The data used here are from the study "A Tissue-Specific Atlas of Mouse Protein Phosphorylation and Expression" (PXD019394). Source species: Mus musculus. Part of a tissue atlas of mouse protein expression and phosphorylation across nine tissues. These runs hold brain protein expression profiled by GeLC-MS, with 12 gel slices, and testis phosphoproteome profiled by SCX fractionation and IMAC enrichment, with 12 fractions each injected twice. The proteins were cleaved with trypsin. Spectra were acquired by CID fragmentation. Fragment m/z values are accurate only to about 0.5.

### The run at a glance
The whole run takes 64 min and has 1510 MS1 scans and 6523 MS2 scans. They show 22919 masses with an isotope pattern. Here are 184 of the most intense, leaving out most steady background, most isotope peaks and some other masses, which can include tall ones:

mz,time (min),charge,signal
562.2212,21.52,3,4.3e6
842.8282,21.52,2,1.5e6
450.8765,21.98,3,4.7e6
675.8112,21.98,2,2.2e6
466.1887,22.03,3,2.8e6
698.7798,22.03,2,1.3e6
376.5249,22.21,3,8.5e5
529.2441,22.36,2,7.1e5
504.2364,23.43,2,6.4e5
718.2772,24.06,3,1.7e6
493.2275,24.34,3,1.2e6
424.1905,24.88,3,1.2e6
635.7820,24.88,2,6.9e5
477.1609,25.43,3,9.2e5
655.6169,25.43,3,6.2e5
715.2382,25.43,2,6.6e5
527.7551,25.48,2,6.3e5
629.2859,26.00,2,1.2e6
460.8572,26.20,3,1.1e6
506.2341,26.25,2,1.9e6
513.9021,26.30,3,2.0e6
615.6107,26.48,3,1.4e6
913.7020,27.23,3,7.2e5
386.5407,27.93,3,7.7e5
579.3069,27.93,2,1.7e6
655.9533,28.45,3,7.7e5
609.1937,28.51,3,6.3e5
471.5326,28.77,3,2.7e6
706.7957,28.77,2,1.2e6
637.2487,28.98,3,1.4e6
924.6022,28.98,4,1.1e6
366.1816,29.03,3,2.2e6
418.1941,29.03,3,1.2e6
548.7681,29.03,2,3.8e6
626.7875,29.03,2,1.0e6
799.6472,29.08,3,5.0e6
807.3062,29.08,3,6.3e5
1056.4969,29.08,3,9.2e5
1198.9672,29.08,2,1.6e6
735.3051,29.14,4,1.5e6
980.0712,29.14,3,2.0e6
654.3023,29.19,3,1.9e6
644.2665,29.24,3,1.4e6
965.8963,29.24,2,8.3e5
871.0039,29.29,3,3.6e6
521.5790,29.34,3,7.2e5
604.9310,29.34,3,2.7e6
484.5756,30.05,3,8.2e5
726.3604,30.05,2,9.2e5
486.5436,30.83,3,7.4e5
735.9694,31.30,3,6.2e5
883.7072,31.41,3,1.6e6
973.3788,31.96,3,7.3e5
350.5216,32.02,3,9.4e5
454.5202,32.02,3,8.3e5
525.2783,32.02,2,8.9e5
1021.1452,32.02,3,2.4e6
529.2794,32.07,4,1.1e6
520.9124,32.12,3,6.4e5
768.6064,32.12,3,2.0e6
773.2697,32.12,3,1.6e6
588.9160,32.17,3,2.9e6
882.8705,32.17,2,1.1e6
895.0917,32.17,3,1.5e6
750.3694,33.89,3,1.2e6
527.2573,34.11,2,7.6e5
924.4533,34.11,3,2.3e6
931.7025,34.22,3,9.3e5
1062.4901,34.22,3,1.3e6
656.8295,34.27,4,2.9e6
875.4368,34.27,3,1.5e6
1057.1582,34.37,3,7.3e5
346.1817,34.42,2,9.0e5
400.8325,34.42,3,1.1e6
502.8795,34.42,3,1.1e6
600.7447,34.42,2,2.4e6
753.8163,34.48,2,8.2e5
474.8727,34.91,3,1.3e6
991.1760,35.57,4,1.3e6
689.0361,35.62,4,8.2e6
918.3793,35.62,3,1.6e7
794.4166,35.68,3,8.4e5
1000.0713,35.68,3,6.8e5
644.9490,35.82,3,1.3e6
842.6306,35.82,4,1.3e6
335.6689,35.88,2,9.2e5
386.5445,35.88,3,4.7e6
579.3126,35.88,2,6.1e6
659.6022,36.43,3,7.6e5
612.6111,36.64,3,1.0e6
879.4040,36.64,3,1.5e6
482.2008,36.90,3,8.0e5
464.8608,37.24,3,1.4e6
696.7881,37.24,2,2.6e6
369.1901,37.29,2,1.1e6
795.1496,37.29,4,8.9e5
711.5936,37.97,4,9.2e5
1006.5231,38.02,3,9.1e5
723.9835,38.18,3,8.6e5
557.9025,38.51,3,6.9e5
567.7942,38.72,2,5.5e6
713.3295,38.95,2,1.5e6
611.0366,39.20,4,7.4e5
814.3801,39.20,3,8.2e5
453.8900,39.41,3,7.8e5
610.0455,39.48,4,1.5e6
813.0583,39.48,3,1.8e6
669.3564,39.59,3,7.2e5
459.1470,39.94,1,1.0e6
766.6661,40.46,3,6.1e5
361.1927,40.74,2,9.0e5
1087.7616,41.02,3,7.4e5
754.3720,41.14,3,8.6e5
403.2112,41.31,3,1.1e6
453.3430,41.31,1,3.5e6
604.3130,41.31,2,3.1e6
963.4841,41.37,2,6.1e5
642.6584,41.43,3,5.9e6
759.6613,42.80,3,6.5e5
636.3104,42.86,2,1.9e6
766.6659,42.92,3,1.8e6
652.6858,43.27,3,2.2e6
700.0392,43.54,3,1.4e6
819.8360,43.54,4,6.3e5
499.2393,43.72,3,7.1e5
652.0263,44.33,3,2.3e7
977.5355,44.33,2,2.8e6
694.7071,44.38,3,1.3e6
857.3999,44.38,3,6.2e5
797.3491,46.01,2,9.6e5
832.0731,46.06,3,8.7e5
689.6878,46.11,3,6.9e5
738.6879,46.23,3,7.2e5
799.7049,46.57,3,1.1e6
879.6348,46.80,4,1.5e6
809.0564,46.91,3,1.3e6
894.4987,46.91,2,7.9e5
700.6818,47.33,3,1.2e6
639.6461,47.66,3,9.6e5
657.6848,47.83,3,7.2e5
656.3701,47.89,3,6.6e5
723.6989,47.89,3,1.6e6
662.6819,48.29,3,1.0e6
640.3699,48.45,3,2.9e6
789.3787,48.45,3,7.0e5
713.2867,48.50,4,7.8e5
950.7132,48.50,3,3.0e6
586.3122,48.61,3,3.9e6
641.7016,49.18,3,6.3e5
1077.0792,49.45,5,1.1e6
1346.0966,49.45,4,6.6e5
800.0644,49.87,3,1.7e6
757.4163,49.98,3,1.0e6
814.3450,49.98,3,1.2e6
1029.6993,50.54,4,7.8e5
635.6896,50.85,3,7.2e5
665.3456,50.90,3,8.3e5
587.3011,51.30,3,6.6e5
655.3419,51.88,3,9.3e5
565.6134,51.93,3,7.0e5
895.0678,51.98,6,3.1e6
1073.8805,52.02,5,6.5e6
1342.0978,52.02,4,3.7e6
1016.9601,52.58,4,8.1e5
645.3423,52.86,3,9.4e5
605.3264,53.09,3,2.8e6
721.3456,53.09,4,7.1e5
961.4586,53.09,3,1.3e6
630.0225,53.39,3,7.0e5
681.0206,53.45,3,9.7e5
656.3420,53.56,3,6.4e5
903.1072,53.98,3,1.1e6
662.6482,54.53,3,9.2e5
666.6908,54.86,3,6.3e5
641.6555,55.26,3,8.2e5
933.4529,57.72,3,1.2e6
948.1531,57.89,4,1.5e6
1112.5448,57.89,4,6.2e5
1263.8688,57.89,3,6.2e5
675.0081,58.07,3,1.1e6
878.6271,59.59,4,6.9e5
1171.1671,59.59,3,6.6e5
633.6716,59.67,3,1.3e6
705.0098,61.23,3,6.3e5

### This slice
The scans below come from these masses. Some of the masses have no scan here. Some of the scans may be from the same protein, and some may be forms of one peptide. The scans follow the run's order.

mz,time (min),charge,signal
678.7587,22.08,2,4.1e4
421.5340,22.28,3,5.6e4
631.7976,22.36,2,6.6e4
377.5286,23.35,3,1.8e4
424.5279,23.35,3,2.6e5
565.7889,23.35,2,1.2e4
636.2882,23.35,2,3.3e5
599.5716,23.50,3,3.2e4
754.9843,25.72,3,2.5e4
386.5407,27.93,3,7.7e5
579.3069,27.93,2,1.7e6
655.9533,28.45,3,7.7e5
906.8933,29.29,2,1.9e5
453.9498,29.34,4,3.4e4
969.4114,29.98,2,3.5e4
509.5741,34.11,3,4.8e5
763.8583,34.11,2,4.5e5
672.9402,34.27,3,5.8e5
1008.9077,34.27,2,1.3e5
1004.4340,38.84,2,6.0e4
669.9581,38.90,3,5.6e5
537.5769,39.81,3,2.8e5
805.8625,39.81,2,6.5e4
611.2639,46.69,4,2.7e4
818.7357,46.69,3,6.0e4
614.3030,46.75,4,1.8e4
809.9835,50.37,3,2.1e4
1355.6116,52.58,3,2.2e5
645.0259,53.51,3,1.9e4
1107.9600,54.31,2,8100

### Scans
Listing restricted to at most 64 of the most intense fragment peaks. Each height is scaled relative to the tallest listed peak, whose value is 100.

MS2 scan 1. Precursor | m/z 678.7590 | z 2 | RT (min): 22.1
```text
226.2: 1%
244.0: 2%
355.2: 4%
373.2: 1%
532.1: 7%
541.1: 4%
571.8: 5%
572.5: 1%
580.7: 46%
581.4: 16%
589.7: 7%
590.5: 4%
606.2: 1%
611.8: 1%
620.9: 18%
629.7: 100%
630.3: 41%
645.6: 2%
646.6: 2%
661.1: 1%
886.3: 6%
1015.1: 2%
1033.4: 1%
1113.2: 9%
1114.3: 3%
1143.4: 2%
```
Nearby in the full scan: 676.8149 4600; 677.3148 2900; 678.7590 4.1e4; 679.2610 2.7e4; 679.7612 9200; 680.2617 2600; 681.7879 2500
What each peak is: {"244.0": "y2", "373.2": "y3", "1113.2": "b8", "355.2": "y3-H2O", "606.2": "b5-H3PO4", "886.3": "b7-H3PO4", "629.7": "parent-H3PO4²⁺", "1114.3": "b8 iso1"}
Leading candidate: RGS[Phospho]RS[Phospho]S[Phospho]IEPK (more likely than not)

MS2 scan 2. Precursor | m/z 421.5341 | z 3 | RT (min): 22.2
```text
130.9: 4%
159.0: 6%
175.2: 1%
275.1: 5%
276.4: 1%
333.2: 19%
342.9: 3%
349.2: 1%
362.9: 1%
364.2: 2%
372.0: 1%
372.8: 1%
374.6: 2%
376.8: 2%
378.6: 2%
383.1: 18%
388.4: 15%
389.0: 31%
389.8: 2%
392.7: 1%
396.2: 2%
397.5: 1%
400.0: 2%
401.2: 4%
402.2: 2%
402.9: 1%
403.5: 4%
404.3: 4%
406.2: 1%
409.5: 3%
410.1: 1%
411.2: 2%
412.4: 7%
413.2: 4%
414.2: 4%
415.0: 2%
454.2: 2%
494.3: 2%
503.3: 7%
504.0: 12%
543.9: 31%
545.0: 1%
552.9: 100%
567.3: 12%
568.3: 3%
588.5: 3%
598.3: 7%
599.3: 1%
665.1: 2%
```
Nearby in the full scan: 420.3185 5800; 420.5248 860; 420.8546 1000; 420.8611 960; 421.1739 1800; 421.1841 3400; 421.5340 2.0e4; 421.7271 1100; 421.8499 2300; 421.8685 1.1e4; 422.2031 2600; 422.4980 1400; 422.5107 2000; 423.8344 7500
What each peak is: {"401.2": "y3", "333.2": "y5²⁺", "503.3": "y8²⁺", "552.9": "y9²⁺", "588.5": "y10²⁺", "159.0": "b2", "414.2": "b4", "598.3": "b6", "567.3": "y5-H3PO4", "504.0": "y9-H3PO4²⁺", "543.9": "y9-H2O²⁺", "396.2": "b4-H2O", "383.1": "b8-H3PO4²⁺ or y3-H2O", "389.0": "parent-H3PO4³⁺", "599.3": "b6 iso1"}
Leading candidate: SAVRPSPS[Phospho]PER (almost certain)

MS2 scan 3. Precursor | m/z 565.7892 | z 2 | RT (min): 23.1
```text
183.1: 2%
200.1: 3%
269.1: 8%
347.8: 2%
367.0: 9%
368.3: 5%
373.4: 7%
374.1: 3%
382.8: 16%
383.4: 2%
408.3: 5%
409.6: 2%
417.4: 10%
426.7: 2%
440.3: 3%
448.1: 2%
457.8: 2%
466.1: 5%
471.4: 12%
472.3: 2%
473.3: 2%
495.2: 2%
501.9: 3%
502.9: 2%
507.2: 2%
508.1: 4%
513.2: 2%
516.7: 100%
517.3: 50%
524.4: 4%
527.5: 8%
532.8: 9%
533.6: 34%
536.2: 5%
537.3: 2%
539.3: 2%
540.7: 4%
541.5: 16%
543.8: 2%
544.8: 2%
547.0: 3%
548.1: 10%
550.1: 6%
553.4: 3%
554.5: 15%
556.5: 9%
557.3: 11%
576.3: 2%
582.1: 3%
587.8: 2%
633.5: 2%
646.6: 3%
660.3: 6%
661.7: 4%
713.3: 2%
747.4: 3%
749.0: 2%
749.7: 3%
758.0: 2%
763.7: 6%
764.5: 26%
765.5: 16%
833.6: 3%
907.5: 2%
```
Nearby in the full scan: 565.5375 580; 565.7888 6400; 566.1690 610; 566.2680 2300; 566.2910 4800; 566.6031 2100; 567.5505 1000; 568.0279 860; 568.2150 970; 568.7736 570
What each peak is: {"374.1": "y3", "471.4": "y4", "764.5": "y7", "382.8": "y7²⁺", "200.1": "b2", "367.0": "b3", "660.3": "b6", "553.4": "y5-NH3", "747.4": "y7-NH3", "833.6": "y8-H3PO4", "417.4": "y8-H3PO4²⁺", "183.1": "b2-NH3", "269.1": "b3-H3PO4", "516.7": "parent-H3PO4²⁺", "472.3": "y4 iso1", "765.5": "y7 iso1"}
Leading candidate: AQS[Phospho]PPVPARK (highly likely)

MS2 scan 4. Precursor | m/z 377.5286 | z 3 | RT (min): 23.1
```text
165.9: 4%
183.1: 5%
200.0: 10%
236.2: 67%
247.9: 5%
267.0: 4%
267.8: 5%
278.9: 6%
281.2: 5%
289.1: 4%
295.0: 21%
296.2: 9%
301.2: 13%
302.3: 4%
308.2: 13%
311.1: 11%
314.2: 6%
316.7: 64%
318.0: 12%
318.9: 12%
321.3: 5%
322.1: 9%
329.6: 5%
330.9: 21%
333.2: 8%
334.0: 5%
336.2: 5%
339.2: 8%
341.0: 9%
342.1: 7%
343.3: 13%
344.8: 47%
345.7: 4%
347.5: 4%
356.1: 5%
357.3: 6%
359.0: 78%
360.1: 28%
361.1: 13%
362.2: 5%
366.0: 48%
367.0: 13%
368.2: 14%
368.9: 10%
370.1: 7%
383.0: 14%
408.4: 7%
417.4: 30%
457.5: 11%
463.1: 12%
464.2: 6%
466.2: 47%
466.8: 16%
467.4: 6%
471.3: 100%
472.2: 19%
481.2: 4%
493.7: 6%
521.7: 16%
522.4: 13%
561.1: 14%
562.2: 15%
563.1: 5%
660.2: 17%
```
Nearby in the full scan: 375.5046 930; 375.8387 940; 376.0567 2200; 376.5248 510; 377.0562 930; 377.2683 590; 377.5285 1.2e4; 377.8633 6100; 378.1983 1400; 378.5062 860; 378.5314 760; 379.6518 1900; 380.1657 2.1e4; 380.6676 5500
Same neutral mass as scan 3, at another charge and at about the same time. The peaks in common include scan 3's b2, b6, y4 and y7²⁺.
What each peak is: {"471.3": "y4", "236.2": "y4²⁺", "383.0": "y7²⁺", "466.2": "y8²⁺", "200.0": "b2", "561.1": "b5", "660.2": "b6", "330.9": "b6²⁺", "417.4": "y8-H3PO4²⁺", "463.1": "b5-H3PO4", "562.2": "b6-H3PO4", "366.0": "b4-H3PO4 or b8-H3PO4²⁺", "344.8": "parent-H3PO4³⁺", "472.2": "y4 iso1", "563.1": "b6-H3PO4 iso1"}
Leading candidate: AQS[Phospho]PPVPARK (almost certain)

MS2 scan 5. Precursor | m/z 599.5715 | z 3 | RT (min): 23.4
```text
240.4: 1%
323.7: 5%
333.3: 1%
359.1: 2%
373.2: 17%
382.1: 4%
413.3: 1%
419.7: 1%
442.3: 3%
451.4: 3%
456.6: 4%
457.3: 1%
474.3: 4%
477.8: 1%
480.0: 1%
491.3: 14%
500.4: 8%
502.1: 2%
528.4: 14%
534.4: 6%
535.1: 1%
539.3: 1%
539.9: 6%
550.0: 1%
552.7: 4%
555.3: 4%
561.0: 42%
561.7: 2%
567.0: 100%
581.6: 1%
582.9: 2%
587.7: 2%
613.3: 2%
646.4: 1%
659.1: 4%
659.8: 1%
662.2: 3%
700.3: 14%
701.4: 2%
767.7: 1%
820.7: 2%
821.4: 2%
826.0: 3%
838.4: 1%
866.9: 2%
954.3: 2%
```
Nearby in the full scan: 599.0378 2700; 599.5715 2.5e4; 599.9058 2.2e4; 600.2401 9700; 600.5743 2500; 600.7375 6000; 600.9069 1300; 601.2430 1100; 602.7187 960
What each peak is: {"474.3": "y4", "700.3": "y6", "954.3": "y8", "659.1": "y11²⁺", "359.1": "y3-H2O", "382.1": "b3-H3PO4", "323.7": "b5-H3PO4²⁺", "373.2": "b6-H3PO4²⁺", "456.6": "b7-H2O²⁺", "500.4": "b8-H3PO4²⁺", "567.0": "parent-H3PO4³⁺", "701.4": "y6 iso1"}
Leading candidate: RRS[Phospho]PS[Phospho]VSS[Phospho]PEPTEK (about even); RRS[Phospho]PS[Phospho]VS[Phospho]SPEPTEK (less likely)
Localization is not certain.

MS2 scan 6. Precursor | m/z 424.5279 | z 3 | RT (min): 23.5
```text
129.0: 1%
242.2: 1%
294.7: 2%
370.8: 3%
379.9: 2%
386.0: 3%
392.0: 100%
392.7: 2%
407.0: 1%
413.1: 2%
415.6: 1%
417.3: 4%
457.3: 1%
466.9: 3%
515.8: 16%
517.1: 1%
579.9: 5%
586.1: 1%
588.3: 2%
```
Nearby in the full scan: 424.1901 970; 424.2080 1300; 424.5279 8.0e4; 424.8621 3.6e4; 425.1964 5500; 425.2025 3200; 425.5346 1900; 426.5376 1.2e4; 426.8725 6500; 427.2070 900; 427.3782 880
What each peak is: {"294.7": "y5²⁺", "515.8": "y9²⁺", "579.9": "y10²⁺", "386.0": "b4", "466.9": "y9-H3PO4²⁺", "392.0": "parent-H3PO4³⁺"}
Leading candidate: LKSGMS[Phospho]PEQSK (highly likely)

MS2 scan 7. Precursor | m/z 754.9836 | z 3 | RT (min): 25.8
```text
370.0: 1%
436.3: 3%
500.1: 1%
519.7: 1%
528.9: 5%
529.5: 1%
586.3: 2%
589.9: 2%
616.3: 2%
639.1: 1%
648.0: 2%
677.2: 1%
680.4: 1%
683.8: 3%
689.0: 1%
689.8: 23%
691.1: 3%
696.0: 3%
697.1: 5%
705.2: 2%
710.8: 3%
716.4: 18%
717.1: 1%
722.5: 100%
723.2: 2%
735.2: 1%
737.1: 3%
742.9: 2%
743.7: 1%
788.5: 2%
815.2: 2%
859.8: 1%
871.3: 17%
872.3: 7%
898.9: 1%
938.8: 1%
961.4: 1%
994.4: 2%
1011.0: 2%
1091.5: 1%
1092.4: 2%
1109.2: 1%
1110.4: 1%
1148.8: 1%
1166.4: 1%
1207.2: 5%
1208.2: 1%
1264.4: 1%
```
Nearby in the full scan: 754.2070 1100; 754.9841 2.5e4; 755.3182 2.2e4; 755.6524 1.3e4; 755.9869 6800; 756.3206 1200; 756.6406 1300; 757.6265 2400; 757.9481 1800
What each peak is: {"616.3": "y5", "871.3": "y8", "436.3": "y8²⁺", "528.9": "y10²⁺", "1207.2": "b10", "1166.4": "b11-H3PO4", "722.5": "parent-H3PO4³⁺", "872.3": "y8 iso1", "1208.2": "b10 iso1"}
Leading candidate: SRS[Phospho]GS[Phospho]SQELDGKPSASPQER (about even); SRS[Phospho]GSS[Phospho]QELDGKPSASPQER (less likely); SRSGS[Phospho]S[Phospho]QELDGKPSASPQER (less likely); S[Phospho]RSGS[Phospho]SQELDGKPSASPQER (less likely)
Localization is not certain.

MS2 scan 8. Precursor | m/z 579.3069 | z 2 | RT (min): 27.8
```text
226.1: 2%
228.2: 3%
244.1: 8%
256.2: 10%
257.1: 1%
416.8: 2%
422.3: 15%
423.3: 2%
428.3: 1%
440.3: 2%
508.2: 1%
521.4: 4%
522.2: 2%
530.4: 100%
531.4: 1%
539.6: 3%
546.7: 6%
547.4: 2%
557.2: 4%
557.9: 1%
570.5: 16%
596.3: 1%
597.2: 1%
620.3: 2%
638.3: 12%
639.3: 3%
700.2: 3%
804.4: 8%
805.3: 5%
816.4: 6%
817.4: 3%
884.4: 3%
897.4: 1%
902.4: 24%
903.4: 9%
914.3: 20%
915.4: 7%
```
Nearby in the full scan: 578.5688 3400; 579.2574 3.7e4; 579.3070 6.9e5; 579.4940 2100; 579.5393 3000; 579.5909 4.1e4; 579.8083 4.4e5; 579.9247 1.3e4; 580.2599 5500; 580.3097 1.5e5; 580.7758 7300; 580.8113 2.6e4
What each peak is: {"244.1": "y2", "440.3": "y4", "638.3": "y6", "902.4": "y8", "256.2": "b2", "914.3": "b8", "226.1": "y2-H2O", "804.4": "y8-H3PO4", "884.4": "y8-H2O", "700.2": "b6-H2O", "816.4": "b8-H3PO4", "228.2": "a2", "422.3": "b4-H3PO4 or y4-H2O", "530.4": "parent-H3PO4²⁺", "570.5": "parent-H2O²⁺", "639.3": "y6 iso1", "817.4": "b8-H3PO4 iso1", "915.4": "b8 iso1"}
Leading candidate: RVPS[Phospho]PTPVPK (almost certain)

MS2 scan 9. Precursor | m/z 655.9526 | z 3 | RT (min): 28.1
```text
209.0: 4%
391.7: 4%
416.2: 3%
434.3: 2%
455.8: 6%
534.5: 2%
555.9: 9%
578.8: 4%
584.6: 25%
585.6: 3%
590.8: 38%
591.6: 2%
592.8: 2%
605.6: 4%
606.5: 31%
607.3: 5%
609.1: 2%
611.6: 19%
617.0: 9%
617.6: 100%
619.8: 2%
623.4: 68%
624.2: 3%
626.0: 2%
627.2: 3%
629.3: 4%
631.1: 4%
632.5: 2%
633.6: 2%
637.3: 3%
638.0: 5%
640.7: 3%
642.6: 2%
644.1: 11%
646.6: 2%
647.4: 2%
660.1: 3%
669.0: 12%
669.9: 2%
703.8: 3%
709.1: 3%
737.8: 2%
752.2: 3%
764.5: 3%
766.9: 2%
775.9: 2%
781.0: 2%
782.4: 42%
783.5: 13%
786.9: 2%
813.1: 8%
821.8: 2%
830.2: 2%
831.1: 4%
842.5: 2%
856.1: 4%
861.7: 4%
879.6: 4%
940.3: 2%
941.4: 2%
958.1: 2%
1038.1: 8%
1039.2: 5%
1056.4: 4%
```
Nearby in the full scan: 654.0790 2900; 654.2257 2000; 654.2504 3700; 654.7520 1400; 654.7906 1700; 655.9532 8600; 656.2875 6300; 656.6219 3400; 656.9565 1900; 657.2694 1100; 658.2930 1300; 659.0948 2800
What each peak is: {"416.2": "y4", "782.4": "y8", "391.7": "y8²⁺", "555.9": "y11²⁺", "669.0": "y13²⁺", "879.6": "y16²⁺", "209.0": "b2", "856.1": "b7", "1056.4": "b9", "611.6": "y12-H2O²⁺", "629.3": "b6-H3PO4", "709.1": "b6-H2O", "584.6": "b10-NH3²⁺ or y6", "623.4": "parent-H3PO4³⁺", "783.5": "y8 iso1"}
Leading candidate: HASS[Phospho]S[Phospho]PESLKPTPAPGSR (more likely than not); HAS[Phospho]SS[Phospho]PESLKPTPAPGSR (less likely)
Localization is not certain.

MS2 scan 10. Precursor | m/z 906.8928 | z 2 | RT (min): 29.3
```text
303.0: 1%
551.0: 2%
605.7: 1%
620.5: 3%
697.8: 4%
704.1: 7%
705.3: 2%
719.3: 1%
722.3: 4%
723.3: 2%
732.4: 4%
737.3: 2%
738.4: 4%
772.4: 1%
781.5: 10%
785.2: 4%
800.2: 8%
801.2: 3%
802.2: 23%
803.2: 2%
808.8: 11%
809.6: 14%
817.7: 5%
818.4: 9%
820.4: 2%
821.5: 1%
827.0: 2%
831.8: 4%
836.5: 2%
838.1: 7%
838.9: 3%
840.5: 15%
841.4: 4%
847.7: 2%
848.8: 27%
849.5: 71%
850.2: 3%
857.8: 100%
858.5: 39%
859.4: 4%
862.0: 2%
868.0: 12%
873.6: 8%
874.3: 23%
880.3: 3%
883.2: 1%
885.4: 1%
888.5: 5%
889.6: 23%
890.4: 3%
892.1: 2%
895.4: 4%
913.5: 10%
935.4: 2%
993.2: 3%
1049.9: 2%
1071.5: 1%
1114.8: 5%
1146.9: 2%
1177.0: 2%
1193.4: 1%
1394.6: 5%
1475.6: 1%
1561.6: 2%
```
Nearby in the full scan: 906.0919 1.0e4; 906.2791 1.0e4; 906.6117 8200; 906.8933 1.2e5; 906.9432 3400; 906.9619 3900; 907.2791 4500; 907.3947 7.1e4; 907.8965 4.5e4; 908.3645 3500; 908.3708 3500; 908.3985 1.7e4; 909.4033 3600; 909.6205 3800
What each peak is: {"913.5": "y9", "1394.6": "y13", "697.8": "y13²⁺", "781.5": "y14²⁺", "849.5": "y15²⁺", "895.4": "y9-H2O", "732.4": "y14-H3PO4²⁺", "802.2": "b7-H3PO4", "857.8": "parent-H3PO4²⁺", "803.2": "b7-H3PO4 iso1"}
Leading candidate: NHS[Phospho]GSRT[Phospho]PPVALSSSR (less likely); NHS[Phospho]GSRTPPVALSS[Phospho]SR (less likely); NHS[Phospho]GSRTPPVALSSS[Phospho]R (less likely)
Localization is not certain.

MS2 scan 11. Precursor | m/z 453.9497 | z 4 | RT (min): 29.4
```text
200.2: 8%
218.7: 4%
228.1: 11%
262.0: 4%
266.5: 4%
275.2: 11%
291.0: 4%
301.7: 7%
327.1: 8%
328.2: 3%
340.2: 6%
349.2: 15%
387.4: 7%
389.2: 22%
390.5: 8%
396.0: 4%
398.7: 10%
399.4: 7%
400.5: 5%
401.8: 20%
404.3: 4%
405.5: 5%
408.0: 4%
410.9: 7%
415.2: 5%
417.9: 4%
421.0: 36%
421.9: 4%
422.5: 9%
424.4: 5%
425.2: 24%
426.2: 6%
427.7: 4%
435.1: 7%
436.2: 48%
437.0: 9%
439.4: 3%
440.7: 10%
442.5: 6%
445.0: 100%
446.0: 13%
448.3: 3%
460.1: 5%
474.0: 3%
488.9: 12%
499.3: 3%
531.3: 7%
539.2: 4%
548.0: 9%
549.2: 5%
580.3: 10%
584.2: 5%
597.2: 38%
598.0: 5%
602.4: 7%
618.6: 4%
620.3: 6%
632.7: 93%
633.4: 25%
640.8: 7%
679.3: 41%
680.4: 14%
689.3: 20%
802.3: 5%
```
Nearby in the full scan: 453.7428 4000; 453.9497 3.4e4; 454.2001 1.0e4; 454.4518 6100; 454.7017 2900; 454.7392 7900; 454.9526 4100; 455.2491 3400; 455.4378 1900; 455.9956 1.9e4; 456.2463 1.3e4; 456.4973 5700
What each peak is: {"349.2": "y3", "436.2": "y4", "275.2": "y5²⁺", "548.0": "b9²⁺", "597.2": "b10²⁺", "398.7": "b10³⁺", "632.7": "b11²⁺", "422.5": "b11³⁺", "531.3": "y5-H2O", "602.4": "y6-H2O", "802.3": "b7-H3PO4", "401.8": "b7-H3PO4²⁺", "488.9": "b13³⁺ or y14-H3PO4³⁺", "437.0": "y4 iso1"}
Leading candidate: NHS[Phospho]GS[Phospho]RTPPVALSSSR (about even); NHS[Phospho]GSRT[Phospho]PPVALSSSR (less likely); NHSGS[Phospho]RT[Phospho]PPVALSSSR (less likely)
Localization is not certain.

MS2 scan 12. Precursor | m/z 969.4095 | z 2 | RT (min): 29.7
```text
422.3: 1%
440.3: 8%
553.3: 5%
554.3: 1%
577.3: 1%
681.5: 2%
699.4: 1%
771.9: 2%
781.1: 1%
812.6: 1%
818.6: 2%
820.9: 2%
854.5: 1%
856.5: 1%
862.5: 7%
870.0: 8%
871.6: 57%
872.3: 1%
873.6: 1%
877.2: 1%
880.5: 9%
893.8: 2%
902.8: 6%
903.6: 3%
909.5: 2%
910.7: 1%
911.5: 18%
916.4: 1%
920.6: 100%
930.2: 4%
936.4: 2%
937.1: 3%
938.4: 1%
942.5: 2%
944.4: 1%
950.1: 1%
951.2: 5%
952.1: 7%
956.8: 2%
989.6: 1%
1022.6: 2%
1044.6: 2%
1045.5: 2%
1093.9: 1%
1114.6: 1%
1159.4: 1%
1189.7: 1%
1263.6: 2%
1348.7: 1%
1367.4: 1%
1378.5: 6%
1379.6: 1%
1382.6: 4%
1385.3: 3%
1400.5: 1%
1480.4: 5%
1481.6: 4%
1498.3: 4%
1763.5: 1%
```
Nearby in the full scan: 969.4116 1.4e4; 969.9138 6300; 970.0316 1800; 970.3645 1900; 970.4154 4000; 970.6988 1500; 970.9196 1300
What each peak is: {"440.3": "y4", "553.3": "y5", "818.6": "y7", "1044.6": "y9", "870.0": "y15²⁺", "1385.3": "b12", "1498.3": "b13", "1022.6": "b10-H3PO4", "1159.4": "b11-H3PO4", "1400.5": "b13-H3PO4", "1480.4": "b13-H2O", "920.6": "parent-H3PO4²⁺", "554.3": "y5 iso1", "1045.5": "y9 iso1"}
Leading candidate: AQS[Phospho]GTDSS[Phospho]PEHKIPAPR (about even); AQSGTDS[Phospho]S[Phospho]PEHKIPAPR (less likely); AQS[Phospho]GTDS[Phospho]SPEHKIPAPR (less likely); AQSGT[Phospho]DSS[Phospho]PEHKIPAPR (less likely)
Localization is not certain.

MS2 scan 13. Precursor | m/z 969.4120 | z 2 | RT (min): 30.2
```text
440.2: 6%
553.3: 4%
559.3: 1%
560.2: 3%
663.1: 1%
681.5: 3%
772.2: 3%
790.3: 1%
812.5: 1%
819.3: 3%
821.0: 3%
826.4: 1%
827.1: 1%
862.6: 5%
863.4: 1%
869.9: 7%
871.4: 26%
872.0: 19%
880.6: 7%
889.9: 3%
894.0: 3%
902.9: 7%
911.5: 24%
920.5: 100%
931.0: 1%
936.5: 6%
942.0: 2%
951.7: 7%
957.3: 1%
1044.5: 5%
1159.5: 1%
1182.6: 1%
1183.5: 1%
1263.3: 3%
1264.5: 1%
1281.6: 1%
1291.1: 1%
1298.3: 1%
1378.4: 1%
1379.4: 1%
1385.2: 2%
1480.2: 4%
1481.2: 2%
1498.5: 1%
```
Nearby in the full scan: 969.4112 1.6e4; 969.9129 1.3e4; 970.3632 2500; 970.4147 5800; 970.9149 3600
What each peak is: {"440.2": "y4", "553.3": "y5", "681.5": "y6", "1044.5": "y9", "869.9": "y15²⁺", "560.2": "b6", "894.0": "b8", "1385.2": "b12", "821.0": "y15-H3PO4²⁺", "1159.5": "b11-H3PO4", "920.5": "parent-H3PO4²⁺"}
Leading candidate: AQSGTDS[Phospho]S[Phospho]PEHKIPAPR (about even); AQSGT[Phospho]DSS[Phospho]PEHKIPAPR (less likely); AQS[Phospho]GTDSS[Phospho]PEHKIPAPR (less likely)
Localization is not certain.

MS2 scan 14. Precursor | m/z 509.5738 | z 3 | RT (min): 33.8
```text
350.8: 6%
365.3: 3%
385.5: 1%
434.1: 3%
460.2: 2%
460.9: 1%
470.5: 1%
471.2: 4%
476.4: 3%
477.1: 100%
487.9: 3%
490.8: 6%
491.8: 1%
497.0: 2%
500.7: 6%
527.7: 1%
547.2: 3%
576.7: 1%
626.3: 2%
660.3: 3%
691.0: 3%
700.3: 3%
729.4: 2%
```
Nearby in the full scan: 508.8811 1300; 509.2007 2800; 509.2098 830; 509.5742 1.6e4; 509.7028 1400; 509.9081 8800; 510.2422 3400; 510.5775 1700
What each peak is: {"700.3": "y6", "350.8": "y6²⁺", "434.1": "y7²⁺", "490.8": "y8²⁺", "547.2": "b5", "660.3": "b6", "691.0": "b12²⁺", "729.4": "b7-H3PO4", "365.3": "b7-H3PO4²⁺", "477.1": "parent-H3PO4³⁺"}
Leading candidate: RSSSELS[Phospho]PEVVEK (almost certain)

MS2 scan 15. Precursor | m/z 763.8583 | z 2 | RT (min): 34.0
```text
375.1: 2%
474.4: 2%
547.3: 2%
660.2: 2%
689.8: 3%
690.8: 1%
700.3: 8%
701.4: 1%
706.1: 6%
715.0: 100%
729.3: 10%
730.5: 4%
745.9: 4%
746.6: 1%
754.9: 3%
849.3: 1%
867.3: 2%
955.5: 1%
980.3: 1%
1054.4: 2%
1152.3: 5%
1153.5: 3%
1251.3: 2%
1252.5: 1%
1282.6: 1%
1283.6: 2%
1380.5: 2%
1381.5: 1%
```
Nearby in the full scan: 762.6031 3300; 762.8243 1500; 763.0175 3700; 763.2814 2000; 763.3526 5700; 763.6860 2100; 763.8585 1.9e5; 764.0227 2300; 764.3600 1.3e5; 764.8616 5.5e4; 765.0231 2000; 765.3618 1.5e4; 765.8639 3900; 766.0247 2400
What each peak is: {"375.1": "y3", "700.3": "y6", "1283.6": "y11", "660.2": "b6", "1152.3": "b10", "1251.3": "b11", "1380.5": "b12", "729.3": "b7-H3PO4", "955.5": "b9-H3PO4", "1054.4": "b10-H3PO4", "1282.6": "b12-H3PO4", "715.0": "parent-H3PO4²⁺", "754.9": "parent-H2O²⁺", "701.4": "y6 iso1", "1381.5": "b12 iso1"}
Leading candidate: RSSSELS[Phospho]PEVVEK (almost certain)

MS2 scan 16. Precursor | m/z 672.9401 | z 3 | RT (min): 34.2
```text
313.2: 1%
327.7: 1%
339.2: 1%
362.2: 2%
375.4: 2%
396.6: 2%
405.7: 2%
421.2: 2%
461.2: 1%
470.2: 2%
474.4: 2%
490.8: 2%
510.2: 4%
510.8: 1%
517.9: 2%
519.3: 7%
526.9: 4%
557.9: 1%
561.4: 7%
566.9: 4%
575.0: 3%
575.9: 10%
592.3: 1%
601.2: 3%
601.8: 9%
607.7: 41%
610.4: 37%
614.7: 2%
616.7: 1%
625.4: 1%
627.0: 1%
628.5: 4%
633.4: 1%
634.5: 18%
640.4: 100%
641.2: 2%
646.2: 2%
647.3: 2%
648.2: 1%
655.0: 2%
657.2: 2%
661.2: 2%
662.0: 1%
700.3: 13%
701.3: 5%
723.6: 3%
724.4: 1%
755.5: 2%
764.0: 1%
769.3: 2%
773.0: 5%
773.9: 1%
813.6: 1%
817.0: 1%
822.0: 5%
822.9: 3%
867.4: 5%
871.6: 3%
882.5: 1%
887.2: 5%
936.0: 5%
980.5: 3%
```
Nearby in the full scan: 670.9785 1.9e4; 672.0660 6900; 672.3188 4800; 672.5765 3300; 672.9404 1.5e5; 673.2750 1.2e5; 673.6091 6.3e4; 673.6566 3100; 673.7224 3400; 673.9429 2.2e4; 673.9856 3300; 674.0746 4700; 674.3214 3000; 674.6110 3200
What each peak is: {"700.3": "y6", "867.4": "y7", "980.5": "y8", "490.8": "y8²⁺", "519.3": "b8²⁺", "575.9": "b9²⁺", "822.0": "b13²⁺", "871.6": "b14²⁺", "936.0": "b15²⁺", "769.3": "y7-H3PO4", "362.2": "b6-H3PO4²⁺", "405.7": "b7-H3PO4²⁺", "526.9": "b9-H3PO4²⁺", "610.4": "b10-H3PO4²⁺", "773.0": "b13-H3PO4²⁺", "887.2": "b15-H3PO4²⁺", "640.4": "parent-H3PO4³⁺", "701.3": "y6 iso1"}
Leading candidate: SS[Phospho]RRSS[Phospho]SELS[Phospho]PEVVEK (less likely); S[Phospho]SRRSS[Phospho]SELS[Phospho]PEVVEK (less likely); SSRRS[Phospho]S[Phospho]SELS[Phospho]PEVVEK (less likely); SS[Phospho]RRS[Phospho]SSELS[Phospho]PEVVEK (less likely)
Localization is not certain.

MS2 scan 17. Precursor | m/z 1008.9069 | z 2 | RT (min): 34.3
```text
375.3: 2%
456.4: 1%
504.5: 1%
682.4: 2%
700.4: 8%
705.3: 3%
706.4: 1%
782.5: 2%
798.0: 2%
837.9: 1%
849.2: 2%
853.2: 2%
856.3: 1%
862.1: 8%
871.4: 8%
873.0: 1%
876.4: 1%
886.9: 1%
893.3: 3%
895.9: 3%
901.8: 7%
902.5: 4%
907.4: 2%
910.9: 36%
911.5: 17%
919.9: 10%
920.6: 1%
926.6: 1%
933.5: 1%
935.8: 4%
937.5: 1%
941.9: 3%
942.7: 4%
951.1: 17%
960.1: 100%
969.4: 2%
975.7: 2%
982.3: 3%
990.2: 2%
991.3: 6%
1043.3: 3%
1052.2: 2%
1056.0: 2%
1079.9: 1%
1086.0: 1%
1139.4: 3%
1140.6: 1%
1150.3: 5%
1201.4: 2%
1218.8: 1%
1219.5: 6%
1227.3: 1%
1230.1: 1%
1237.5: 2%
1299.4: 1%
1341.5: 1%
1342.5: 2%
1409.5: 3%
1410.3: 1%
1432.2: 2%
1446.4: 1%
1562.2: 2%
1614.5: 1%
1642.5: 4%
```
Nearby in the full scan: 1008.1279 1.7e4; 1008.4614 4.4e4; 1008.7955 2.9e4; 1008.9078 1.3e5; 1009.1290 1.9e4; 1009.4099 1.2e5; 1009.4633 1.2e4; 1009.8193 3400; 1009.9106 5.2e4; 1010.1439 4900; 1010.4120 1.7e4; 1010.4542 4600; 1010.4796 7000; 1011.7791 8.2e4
What each peak is: {"700.4": "y6", "1150.3": "b9", "1642.5": "b13", "871.4": "b14²⁺", "935.8": "b15²⁺", "1052.2": "b9-H3PO4", "1219.5": "b10-H3PO4", "960.1": "parent-H3PO4²⁺"}
Leading candidate: S[Phospho]SRRS[Phospho]SSELS[Phospho]PEVVEK (less likely); S[Phospho]S[Phospho]RRSSSELS[Phospho]PEVVEK (less likely); SSRRSS[Phospho]S[Phospho]ELS[Phospho]PEVVEK (less likely); SS[Phospho]RRS[Phospho]SSELS[Phospho]PEVVEK (less likely)
Localization is not certain.

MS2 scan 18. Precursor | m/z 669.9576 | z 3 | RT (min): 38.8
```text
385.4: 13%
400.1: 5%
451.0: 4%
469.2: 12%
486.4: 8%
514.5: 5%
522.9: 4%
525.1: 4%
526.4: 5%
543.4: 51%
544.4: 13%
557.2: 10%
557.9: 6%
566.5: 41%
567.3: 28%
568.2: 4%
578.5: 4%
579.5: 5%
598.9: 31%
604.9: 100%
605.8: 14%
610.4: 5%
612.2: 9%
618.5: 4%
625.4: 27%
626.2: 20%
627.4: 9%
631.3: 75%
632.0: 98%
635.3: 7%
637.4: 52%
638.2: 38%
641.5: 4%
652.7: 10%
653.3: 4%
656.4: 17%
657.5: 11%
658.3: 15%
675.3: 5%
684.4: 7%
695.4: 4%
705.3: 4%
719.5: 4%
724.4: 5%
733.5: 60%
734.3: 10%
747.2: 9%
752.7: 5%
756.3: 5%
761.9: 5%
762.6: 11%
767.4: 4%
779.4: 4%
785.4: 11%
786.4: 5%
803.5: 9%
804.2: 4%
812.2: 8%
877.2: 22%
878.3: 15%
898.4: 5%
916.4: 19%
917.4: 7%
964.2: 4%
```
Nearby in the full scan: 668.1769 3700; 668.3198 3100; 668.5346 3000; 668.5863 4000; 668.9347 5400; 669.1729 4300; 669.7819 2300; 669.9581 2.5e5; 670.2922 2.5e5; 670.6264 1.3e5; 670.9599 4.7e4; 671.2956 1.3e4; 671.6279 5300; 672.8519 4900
What each peak is: {"385.4": "y3", "486.4": "y4", "543.4": "y5", "656.4": "y6", "785.4": "y7", "916.4": "y8", "522.9": "y9²⁺", "566.5": "y10²⁺", "877.2": "b7", "964.2": "b8", "733.5": "b12²⁺", "469.2": "y4-NH3", "767.4": "y7-H2O", "400.1": "b4-H3PO4", "779.4": "b7-H3PO4", "684.4": "b12-H3PO4²⁺", "803.5": "b14-H2O²⁺", "612.2": "b10²⁺ or b16³⁺", "637.4": "parent-H3PO4³⁺", "544.4": "y5 iso1", "786.4": "y7 iso1", "878.3": "b7 iso1"}
Leading candidate: SRSS[Phospho]S[Phospho]PDSKMELGTPLR (less likely); SRS[Phospho]SS[Phospho]PDSKMELGTPLR (less likely); S[Phospho]RSSS[Phospho]PDSKMELGTPLR (less likely)
Localization is not certain.

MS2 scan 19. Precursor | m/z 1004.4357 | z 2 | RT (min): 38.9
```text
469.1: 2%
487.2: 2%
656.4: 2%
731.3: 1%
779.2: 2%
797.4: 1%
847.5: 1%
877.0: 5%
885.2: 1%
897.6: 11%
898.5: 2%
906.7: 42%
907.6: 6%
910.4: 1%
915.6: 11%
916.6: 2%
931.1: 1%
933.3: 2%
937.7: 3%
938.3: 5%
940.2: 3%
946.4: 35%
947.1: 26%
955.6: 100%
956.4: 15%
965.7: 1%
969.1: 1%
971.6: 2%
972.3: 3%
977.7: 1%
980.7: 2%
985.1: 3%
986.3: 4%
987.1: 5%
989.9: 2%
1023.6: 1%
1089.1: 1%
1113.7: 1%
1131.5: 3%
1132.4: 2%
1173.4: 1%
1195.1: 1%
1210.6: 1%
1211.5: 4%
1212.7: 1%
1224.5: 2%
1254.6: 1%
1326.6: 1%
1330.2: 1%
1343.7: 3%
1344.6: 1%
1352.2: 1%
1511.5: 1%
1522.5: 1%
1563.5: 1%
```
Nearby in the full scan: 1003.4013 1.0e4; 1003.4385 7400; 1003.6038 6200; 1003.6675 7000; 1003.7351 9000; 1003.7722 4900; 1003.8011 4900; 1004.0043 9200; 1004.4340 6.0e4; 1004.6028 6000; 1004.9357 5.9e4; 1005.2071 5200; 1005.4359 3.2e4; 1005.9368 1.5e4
What each peak is: {"656.4": "y6", "1211.5": "y10", "1113.7": "y10-H3PO4", "487.2": "b5-H3PO4", "946.4": "b8-H2O", "947.1": "b8-NH3", "955.6": "parent-H3PO4²⁺", "1212.7": "y10 iso1"}
Leading candidate: SRSSS[Phospho]PDS[Phospho]KMELGTPLR (less likely); S[Phospho]RSSS[Phospho]PDSKMELGTPLR (less likely); SRS[Phospho]SS[Phospho]PDSKMELGTPLR (less likely); SRSS[Phospho]S[Phospho]PDSKMELGTPLR (less likely)
Localization is not certain.

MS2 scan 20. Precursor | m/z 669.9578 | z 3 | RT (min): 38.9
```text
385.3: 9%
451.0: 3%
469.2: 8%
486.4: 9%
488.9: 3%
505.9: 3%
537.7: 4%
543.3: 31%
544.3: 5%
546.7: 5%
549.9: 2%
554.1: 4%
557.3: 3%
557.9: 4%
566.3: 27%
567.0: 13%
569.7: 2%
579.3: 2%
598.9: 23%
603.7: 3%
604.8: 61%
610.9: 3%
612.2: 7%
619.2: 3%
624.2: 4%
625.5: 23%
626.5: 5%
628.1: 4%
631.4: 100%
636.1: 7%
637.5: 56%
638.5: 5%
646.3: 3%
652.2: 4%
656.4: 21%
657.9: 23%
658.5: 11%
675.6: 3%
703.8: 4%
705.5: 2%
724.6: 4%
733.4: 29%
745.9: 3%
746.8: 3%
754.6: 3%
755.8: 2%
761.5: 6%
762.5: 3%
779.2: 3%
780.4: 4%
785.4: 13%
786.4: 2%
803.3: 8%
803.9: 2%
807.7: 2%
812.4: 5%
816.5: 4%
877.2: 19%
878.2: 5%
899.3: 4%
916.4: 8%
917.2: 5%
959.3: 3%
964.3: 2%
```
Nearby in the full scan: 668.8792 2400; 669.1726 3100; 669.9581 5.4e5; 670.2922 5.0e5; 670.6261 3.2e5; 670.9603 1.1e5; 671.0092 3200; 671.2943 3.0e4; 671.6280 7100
What each peak is: {"385.3": "y3", "486.4": "y4", "543.3": "y5", "656.4": "y6", "785.4": "y7", "916.4": "y8", "566.3": "y10²⁺", "877.2": "b7", "964.3": "b8", "733.4": "b12²⁺", "469.2": "y4-NH3", "779.2": "b7-H3PO4", "803.3": "b14-H2O²⁺", "637.5": "parent-H3PO4³⁺", "544.3": "y5 iso1", "786.4": "y7 iso1", "878.2": "b7 iso1", "917.2": "y8 iso1"}
Leading candidate: S[Phospho]RSSS[Phospho]PDSKMELGTPLR (less likely); SRSS[Phospho]S[Phospho]PDSKMELGTPLR (less likely); SRS[Phospho]SS[Phospho]PDSKMELGTPLR (less likely)
Localization is not certain.

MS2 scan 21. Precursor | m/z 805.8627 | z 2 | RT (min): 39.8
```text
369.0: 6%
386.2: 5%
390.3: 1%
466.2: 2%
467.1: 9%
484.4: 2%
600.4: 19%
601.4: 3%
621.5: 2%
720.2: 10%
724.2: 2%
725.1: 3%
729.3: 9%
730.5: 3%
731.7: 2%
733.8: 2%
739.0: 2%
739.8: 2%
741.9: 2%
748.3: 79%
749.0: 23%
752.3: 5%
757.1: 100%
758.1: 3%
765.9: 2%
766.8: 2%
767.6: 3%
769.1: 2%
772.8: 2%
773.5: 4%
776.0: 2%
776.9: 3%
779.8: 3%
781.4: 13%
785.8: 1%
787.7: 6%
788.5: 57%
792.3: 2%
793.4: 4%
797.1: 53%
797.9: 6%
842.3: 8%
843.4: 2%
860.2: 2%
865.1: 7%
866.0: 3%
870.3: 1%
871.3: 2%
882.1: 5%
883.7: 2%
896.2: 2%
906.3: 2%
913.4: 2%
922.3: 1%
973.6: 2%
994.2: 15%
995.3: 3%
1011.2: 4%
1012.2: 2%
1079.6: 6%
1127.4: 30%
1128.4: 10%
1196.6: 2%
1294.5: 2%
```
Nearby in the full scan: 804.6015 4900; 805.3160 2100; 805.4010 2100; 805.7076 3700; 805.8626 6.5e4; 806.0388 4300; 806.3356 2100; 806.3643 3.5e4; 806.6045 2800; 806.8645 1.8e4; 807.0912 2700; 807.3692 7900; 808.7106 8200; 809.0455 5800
What each peak is: {"600.4": "y6", "729.3": "y7", "842.3": "y8", "1127.4": "y11", "1294.5": "y12", "769.1": "b6", "882.1": "b7", "1011.2": "b8", "1196.6": "y12-H3PO4", "386.2": "b3-H3PO4", "467.1": "b3-NH3", "865.1": "b7-NH3", "994.2": "b8-NH3", "757.1": "parent-H3PO4²⁺", "797.1": "parent-H2O²⁺", "601.4": "y6 iso1", "730.5": "y7 iso1", "843.4": "y8 iso1", "866.0": "b7-NH3 iso1", "995.3": "b8-NH3 iso1", "1012.2": "b8 iso1", "1128.4": "y11 iso1"}
Leading candidate: C[Carbamidomethyl]RS[Phospho]PGMLEPLGSAR (almost certain)

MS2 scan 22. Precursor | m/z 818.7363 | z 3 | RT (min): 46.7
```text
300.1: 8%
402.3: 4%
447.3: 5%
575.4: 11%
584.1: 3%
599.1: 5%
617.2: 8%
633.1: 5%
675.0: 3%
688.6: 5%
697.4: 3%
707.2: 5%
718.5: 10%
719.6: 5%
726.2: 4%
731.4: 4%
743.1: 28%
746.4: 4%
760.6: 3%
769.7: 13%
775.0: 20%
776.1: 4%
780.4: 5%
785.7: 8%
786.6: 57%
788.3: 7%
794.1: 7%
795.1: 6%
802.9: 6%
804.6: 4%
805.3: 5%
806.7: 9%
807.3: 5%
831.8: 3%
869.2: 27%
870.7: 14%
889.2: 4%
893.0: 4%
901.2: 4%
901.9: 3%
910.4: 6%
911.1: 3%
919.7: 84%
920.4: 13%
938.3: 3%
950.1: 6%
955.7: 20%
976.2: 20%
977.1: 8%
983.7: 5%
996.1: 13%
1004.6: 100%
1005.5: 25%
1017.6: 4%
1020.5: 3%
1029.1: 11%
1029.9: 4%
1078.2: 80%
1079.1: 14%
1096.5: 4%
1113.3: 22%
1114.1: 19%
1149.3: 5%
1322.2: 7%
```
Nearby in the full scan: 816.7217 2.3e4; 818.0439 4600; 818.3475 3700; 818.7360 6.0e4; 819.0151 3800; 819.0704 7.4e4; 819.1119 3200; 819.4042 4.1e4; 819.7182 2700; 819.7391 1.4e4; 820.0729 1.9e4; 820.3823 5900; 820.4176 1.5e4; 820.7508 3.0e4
What each peak is: {"575.4": "y9²⁺", "746.4": "y12²⁺", "775.0": "y13²⁺", "869.2": "y15²⁺", "919.7": "y16²⁺", "976.2": "y17²⁺", "1004.6": "y18²⁺", "1078.2": "y19²⁺", "1113.3": "y20²⁺", "743.1": "y20³⁺", "300.1": "b3", "447.3": "b4", "617.2": "b6", "718.5": "b7", "769.7": "y14-H3PO4²⁺", "870.7": "y16-H3PO4²⁺", "955.7": "y18-H3PO4²⁺", "1029.1": "y19-H3PO4²⁺", "786.6": "parent-H3PO4³⁺", "719.6": "b7 iso1"}
Leading candidate: DLAFGITTSGVQDPEKS[Phospho]PDRLK (almost certain)

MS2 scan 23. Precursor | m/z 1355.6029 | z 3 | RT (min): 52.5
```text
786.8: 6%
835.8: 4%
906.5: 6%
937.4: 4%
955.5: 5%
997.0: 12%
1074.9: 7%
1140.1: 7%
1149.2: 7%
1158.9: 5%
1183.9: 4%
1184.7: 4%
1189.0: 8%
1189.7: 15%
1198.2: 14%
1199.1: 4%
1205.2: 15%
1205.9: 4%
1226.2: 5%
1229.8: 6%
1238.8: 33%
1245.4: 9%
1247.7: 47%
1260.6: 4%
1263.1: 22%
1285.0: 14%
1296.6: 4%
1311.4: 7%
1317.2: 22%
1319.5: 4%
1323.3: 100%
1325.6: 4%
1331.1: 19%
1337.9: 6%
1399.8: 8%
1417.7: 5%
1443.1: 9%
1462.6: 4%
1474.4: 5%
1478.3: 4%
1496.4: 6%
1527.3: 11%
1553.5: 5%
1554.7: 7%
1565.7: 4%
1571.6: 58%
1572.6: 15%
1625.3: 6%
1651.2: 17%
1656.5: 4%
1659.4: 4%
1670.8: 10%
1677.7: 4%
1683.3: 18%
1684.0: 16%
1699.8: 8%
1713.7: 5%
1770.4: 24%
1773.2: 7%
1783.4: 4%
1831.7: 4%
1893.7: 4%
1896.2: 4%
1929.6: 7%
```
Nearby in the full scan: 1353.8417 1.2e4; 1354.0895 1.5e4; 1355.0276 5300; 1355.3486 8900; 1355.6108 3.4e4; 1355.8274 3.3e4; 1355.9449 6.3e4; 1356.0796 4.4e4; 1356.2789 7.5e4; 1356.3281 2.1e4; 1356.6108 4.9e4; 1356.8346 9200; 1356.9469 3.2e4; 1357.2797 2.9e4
What each peak is: {"1417.7": "y12", "1571.6": "y14", "1670.8": "y15", "835.8": "y15²⁺", "1205.2": "y23²⁺", "1285.0": "y24²⁺", "1527.3": "y28²⁺", "1770.4": "y34²⁺", "1198.2": "b23²⁺", "1247.7": "b24²⁺", "1554.7": "y14-NH3", "937.4": "b9-H2O", "906.5": "b18-H3PO4²⁺", "997.0": "b19-H2O²⁺", "1149.2": "b23-H3PO4²⁺", "1238.8": "b24-H2O²⁺", "1323.3": "parent-H3PO4³⁺", "1572.6": "y14 iso1"}
Leading candidate: SRDS[Phospho]PTGSSGSFHLC[Carbamidomethyl]PGVTPSSIVPGESC[Carbamidomethyl]FSASFVQQK (about even); S[Phospho]RDSPTGSSGSFHLC[Carbamidomethyl]PGVTPSSIVPGESC[Carbamidomethyl]FSASFVQQK (less likely); SRDSPTGSSGS[Phospho]FHLC[Carbamidomethyl]PGVTPSSIVPGESC[Carbamidomethyl]FSASFVQQK (less likely)
Localization is not certain.

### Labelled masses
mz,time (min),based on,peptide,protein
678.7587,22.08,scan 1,RGS[Phospho]RS[Phospho]S[Phospho]IEPK (uncertain),"Srrm2, if the peptide is right"
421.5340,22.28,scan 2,SAVRPSPS[Phospho]PER,Srrm2
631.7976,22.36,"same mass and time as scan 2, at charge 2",SAVRPSPS[Phospho]PER,Srrm2
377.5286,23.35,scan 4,AQS[Phospho]PPVPARK,Cspp1
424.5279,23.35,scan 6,LKSGMS[Phospho]PEQSK,Srrm2
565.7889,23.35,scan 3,AQS[Phospho]PPVPARK,Cspp1
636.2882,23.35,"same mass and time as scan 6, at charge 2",LKSGMS[Phospho]PEQSK,Srrm2
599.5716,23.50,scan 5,RRS[Phospho]PS[Phospho]VSS[Phospho]PEPTEK (site uncertain),Srrm2
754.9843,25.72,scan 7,SRS[Phospho]GS[Phospho]SQELDGKPSASPQER (site uncertain),Srrm2
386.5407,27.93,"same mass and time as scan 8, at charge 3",RVPS[Phospho]PTPVPK,Srrm2
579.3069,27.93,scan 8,RVPS[Phospho]PTPVPK,Srrm2
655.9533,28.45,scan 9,HASS[Phospho]S[Phospho]PESLKPTPAPGSR (site uncertain),Srrm2
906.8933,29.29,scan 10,NHS[Phospho]GSRT[Phospho]PPVALSSSR (only a guess),"Srrm2, if the peptide is right"
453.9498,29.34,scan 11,NHS[Phospho]GS[Phospho]RTPPVALSSSR (site uncertain),Srrm2
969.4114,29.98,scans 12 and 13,AQSGTDS[Phospho]S[Phospho]PEHKIPAPR (site uncertain),Srrm2
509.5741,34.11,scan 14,RSSSELS[Phospho]PEVVEK,Srrm2
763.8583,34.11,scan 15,RSSSELS[Phospho]PEVVEK,Srrm2
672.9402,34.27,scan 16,SS[Phospho]RRSS[Phospho]SELS[Phospho]PEVVEK (only a guess),"Srrm2, if the peptide is right"
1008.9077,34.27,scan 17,S[Phospho]SRRS[Phospho]SSELS[Phospho]PEVVEK (only a guess),"Srrm2, if the peptide is right"
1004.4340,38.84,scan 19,SRSSS[Phospho]PDS[Phospho]KMELGTPLR (only a guess),"Srrm2, if the peptide is right"
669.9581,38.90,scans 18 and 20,SRSS[Phospho]S[Phospho]PDSKMELGTPLR (site uncertain),Srrm2
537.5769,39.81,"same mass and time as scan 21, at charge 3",C[Carbamidomethyl]RS[Phospho]PGMLEPLGSAR,Srrm2
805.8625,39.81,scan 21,C[Carbamidomethyl]RS[Phospho]PGMLEPLGSAR,Srrm2
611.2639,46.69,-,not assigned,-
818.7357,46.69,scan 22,DLAFGITTSGVQDPEKS[Phospho]PDRLK,Cspp1
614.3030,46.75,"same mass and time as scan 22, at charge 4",DLAFGITTSGVQDPEKS[Phospho]PDRLK,Cspp1
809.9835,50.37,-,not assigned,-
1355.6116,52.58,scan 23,SRDS[Phospho]PTGSSGSFHLC[Carbamidomethyl]PGVTPSSIVPGESC[Carbamidomethyl]FSASFVQQK (uncertain),"Srrm2, if the peptide is right"
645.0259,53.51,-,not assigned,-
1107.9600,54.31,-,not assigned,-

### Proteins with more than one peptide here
- Scans 2, 5, 6, 7, 8, 9, 11, 13, 14, 15, 18, 20 and 21: 11 peptides of Serine/arginine repetitive matrix protein 2 (Srrm2, Q8BTI8). These scans cover residues 344-354, 431-448, 942-958, 1092-1102, 1337-1349, 1493-1512, 1570-1586, 1681-1694, 2050-2065, 2082-2095 and 2532-2541 of its 2703 residues. Scans 1, 10, 12, 16, 17, 19 and 23 may belong here too.
- Scans 3, 4 and 22: 2 peptides of Centrosome and spindle pole associated protein 1 (Cspp1, B2RX88). These scans cover residues 389-410 and 867-876 of its 1205 residues.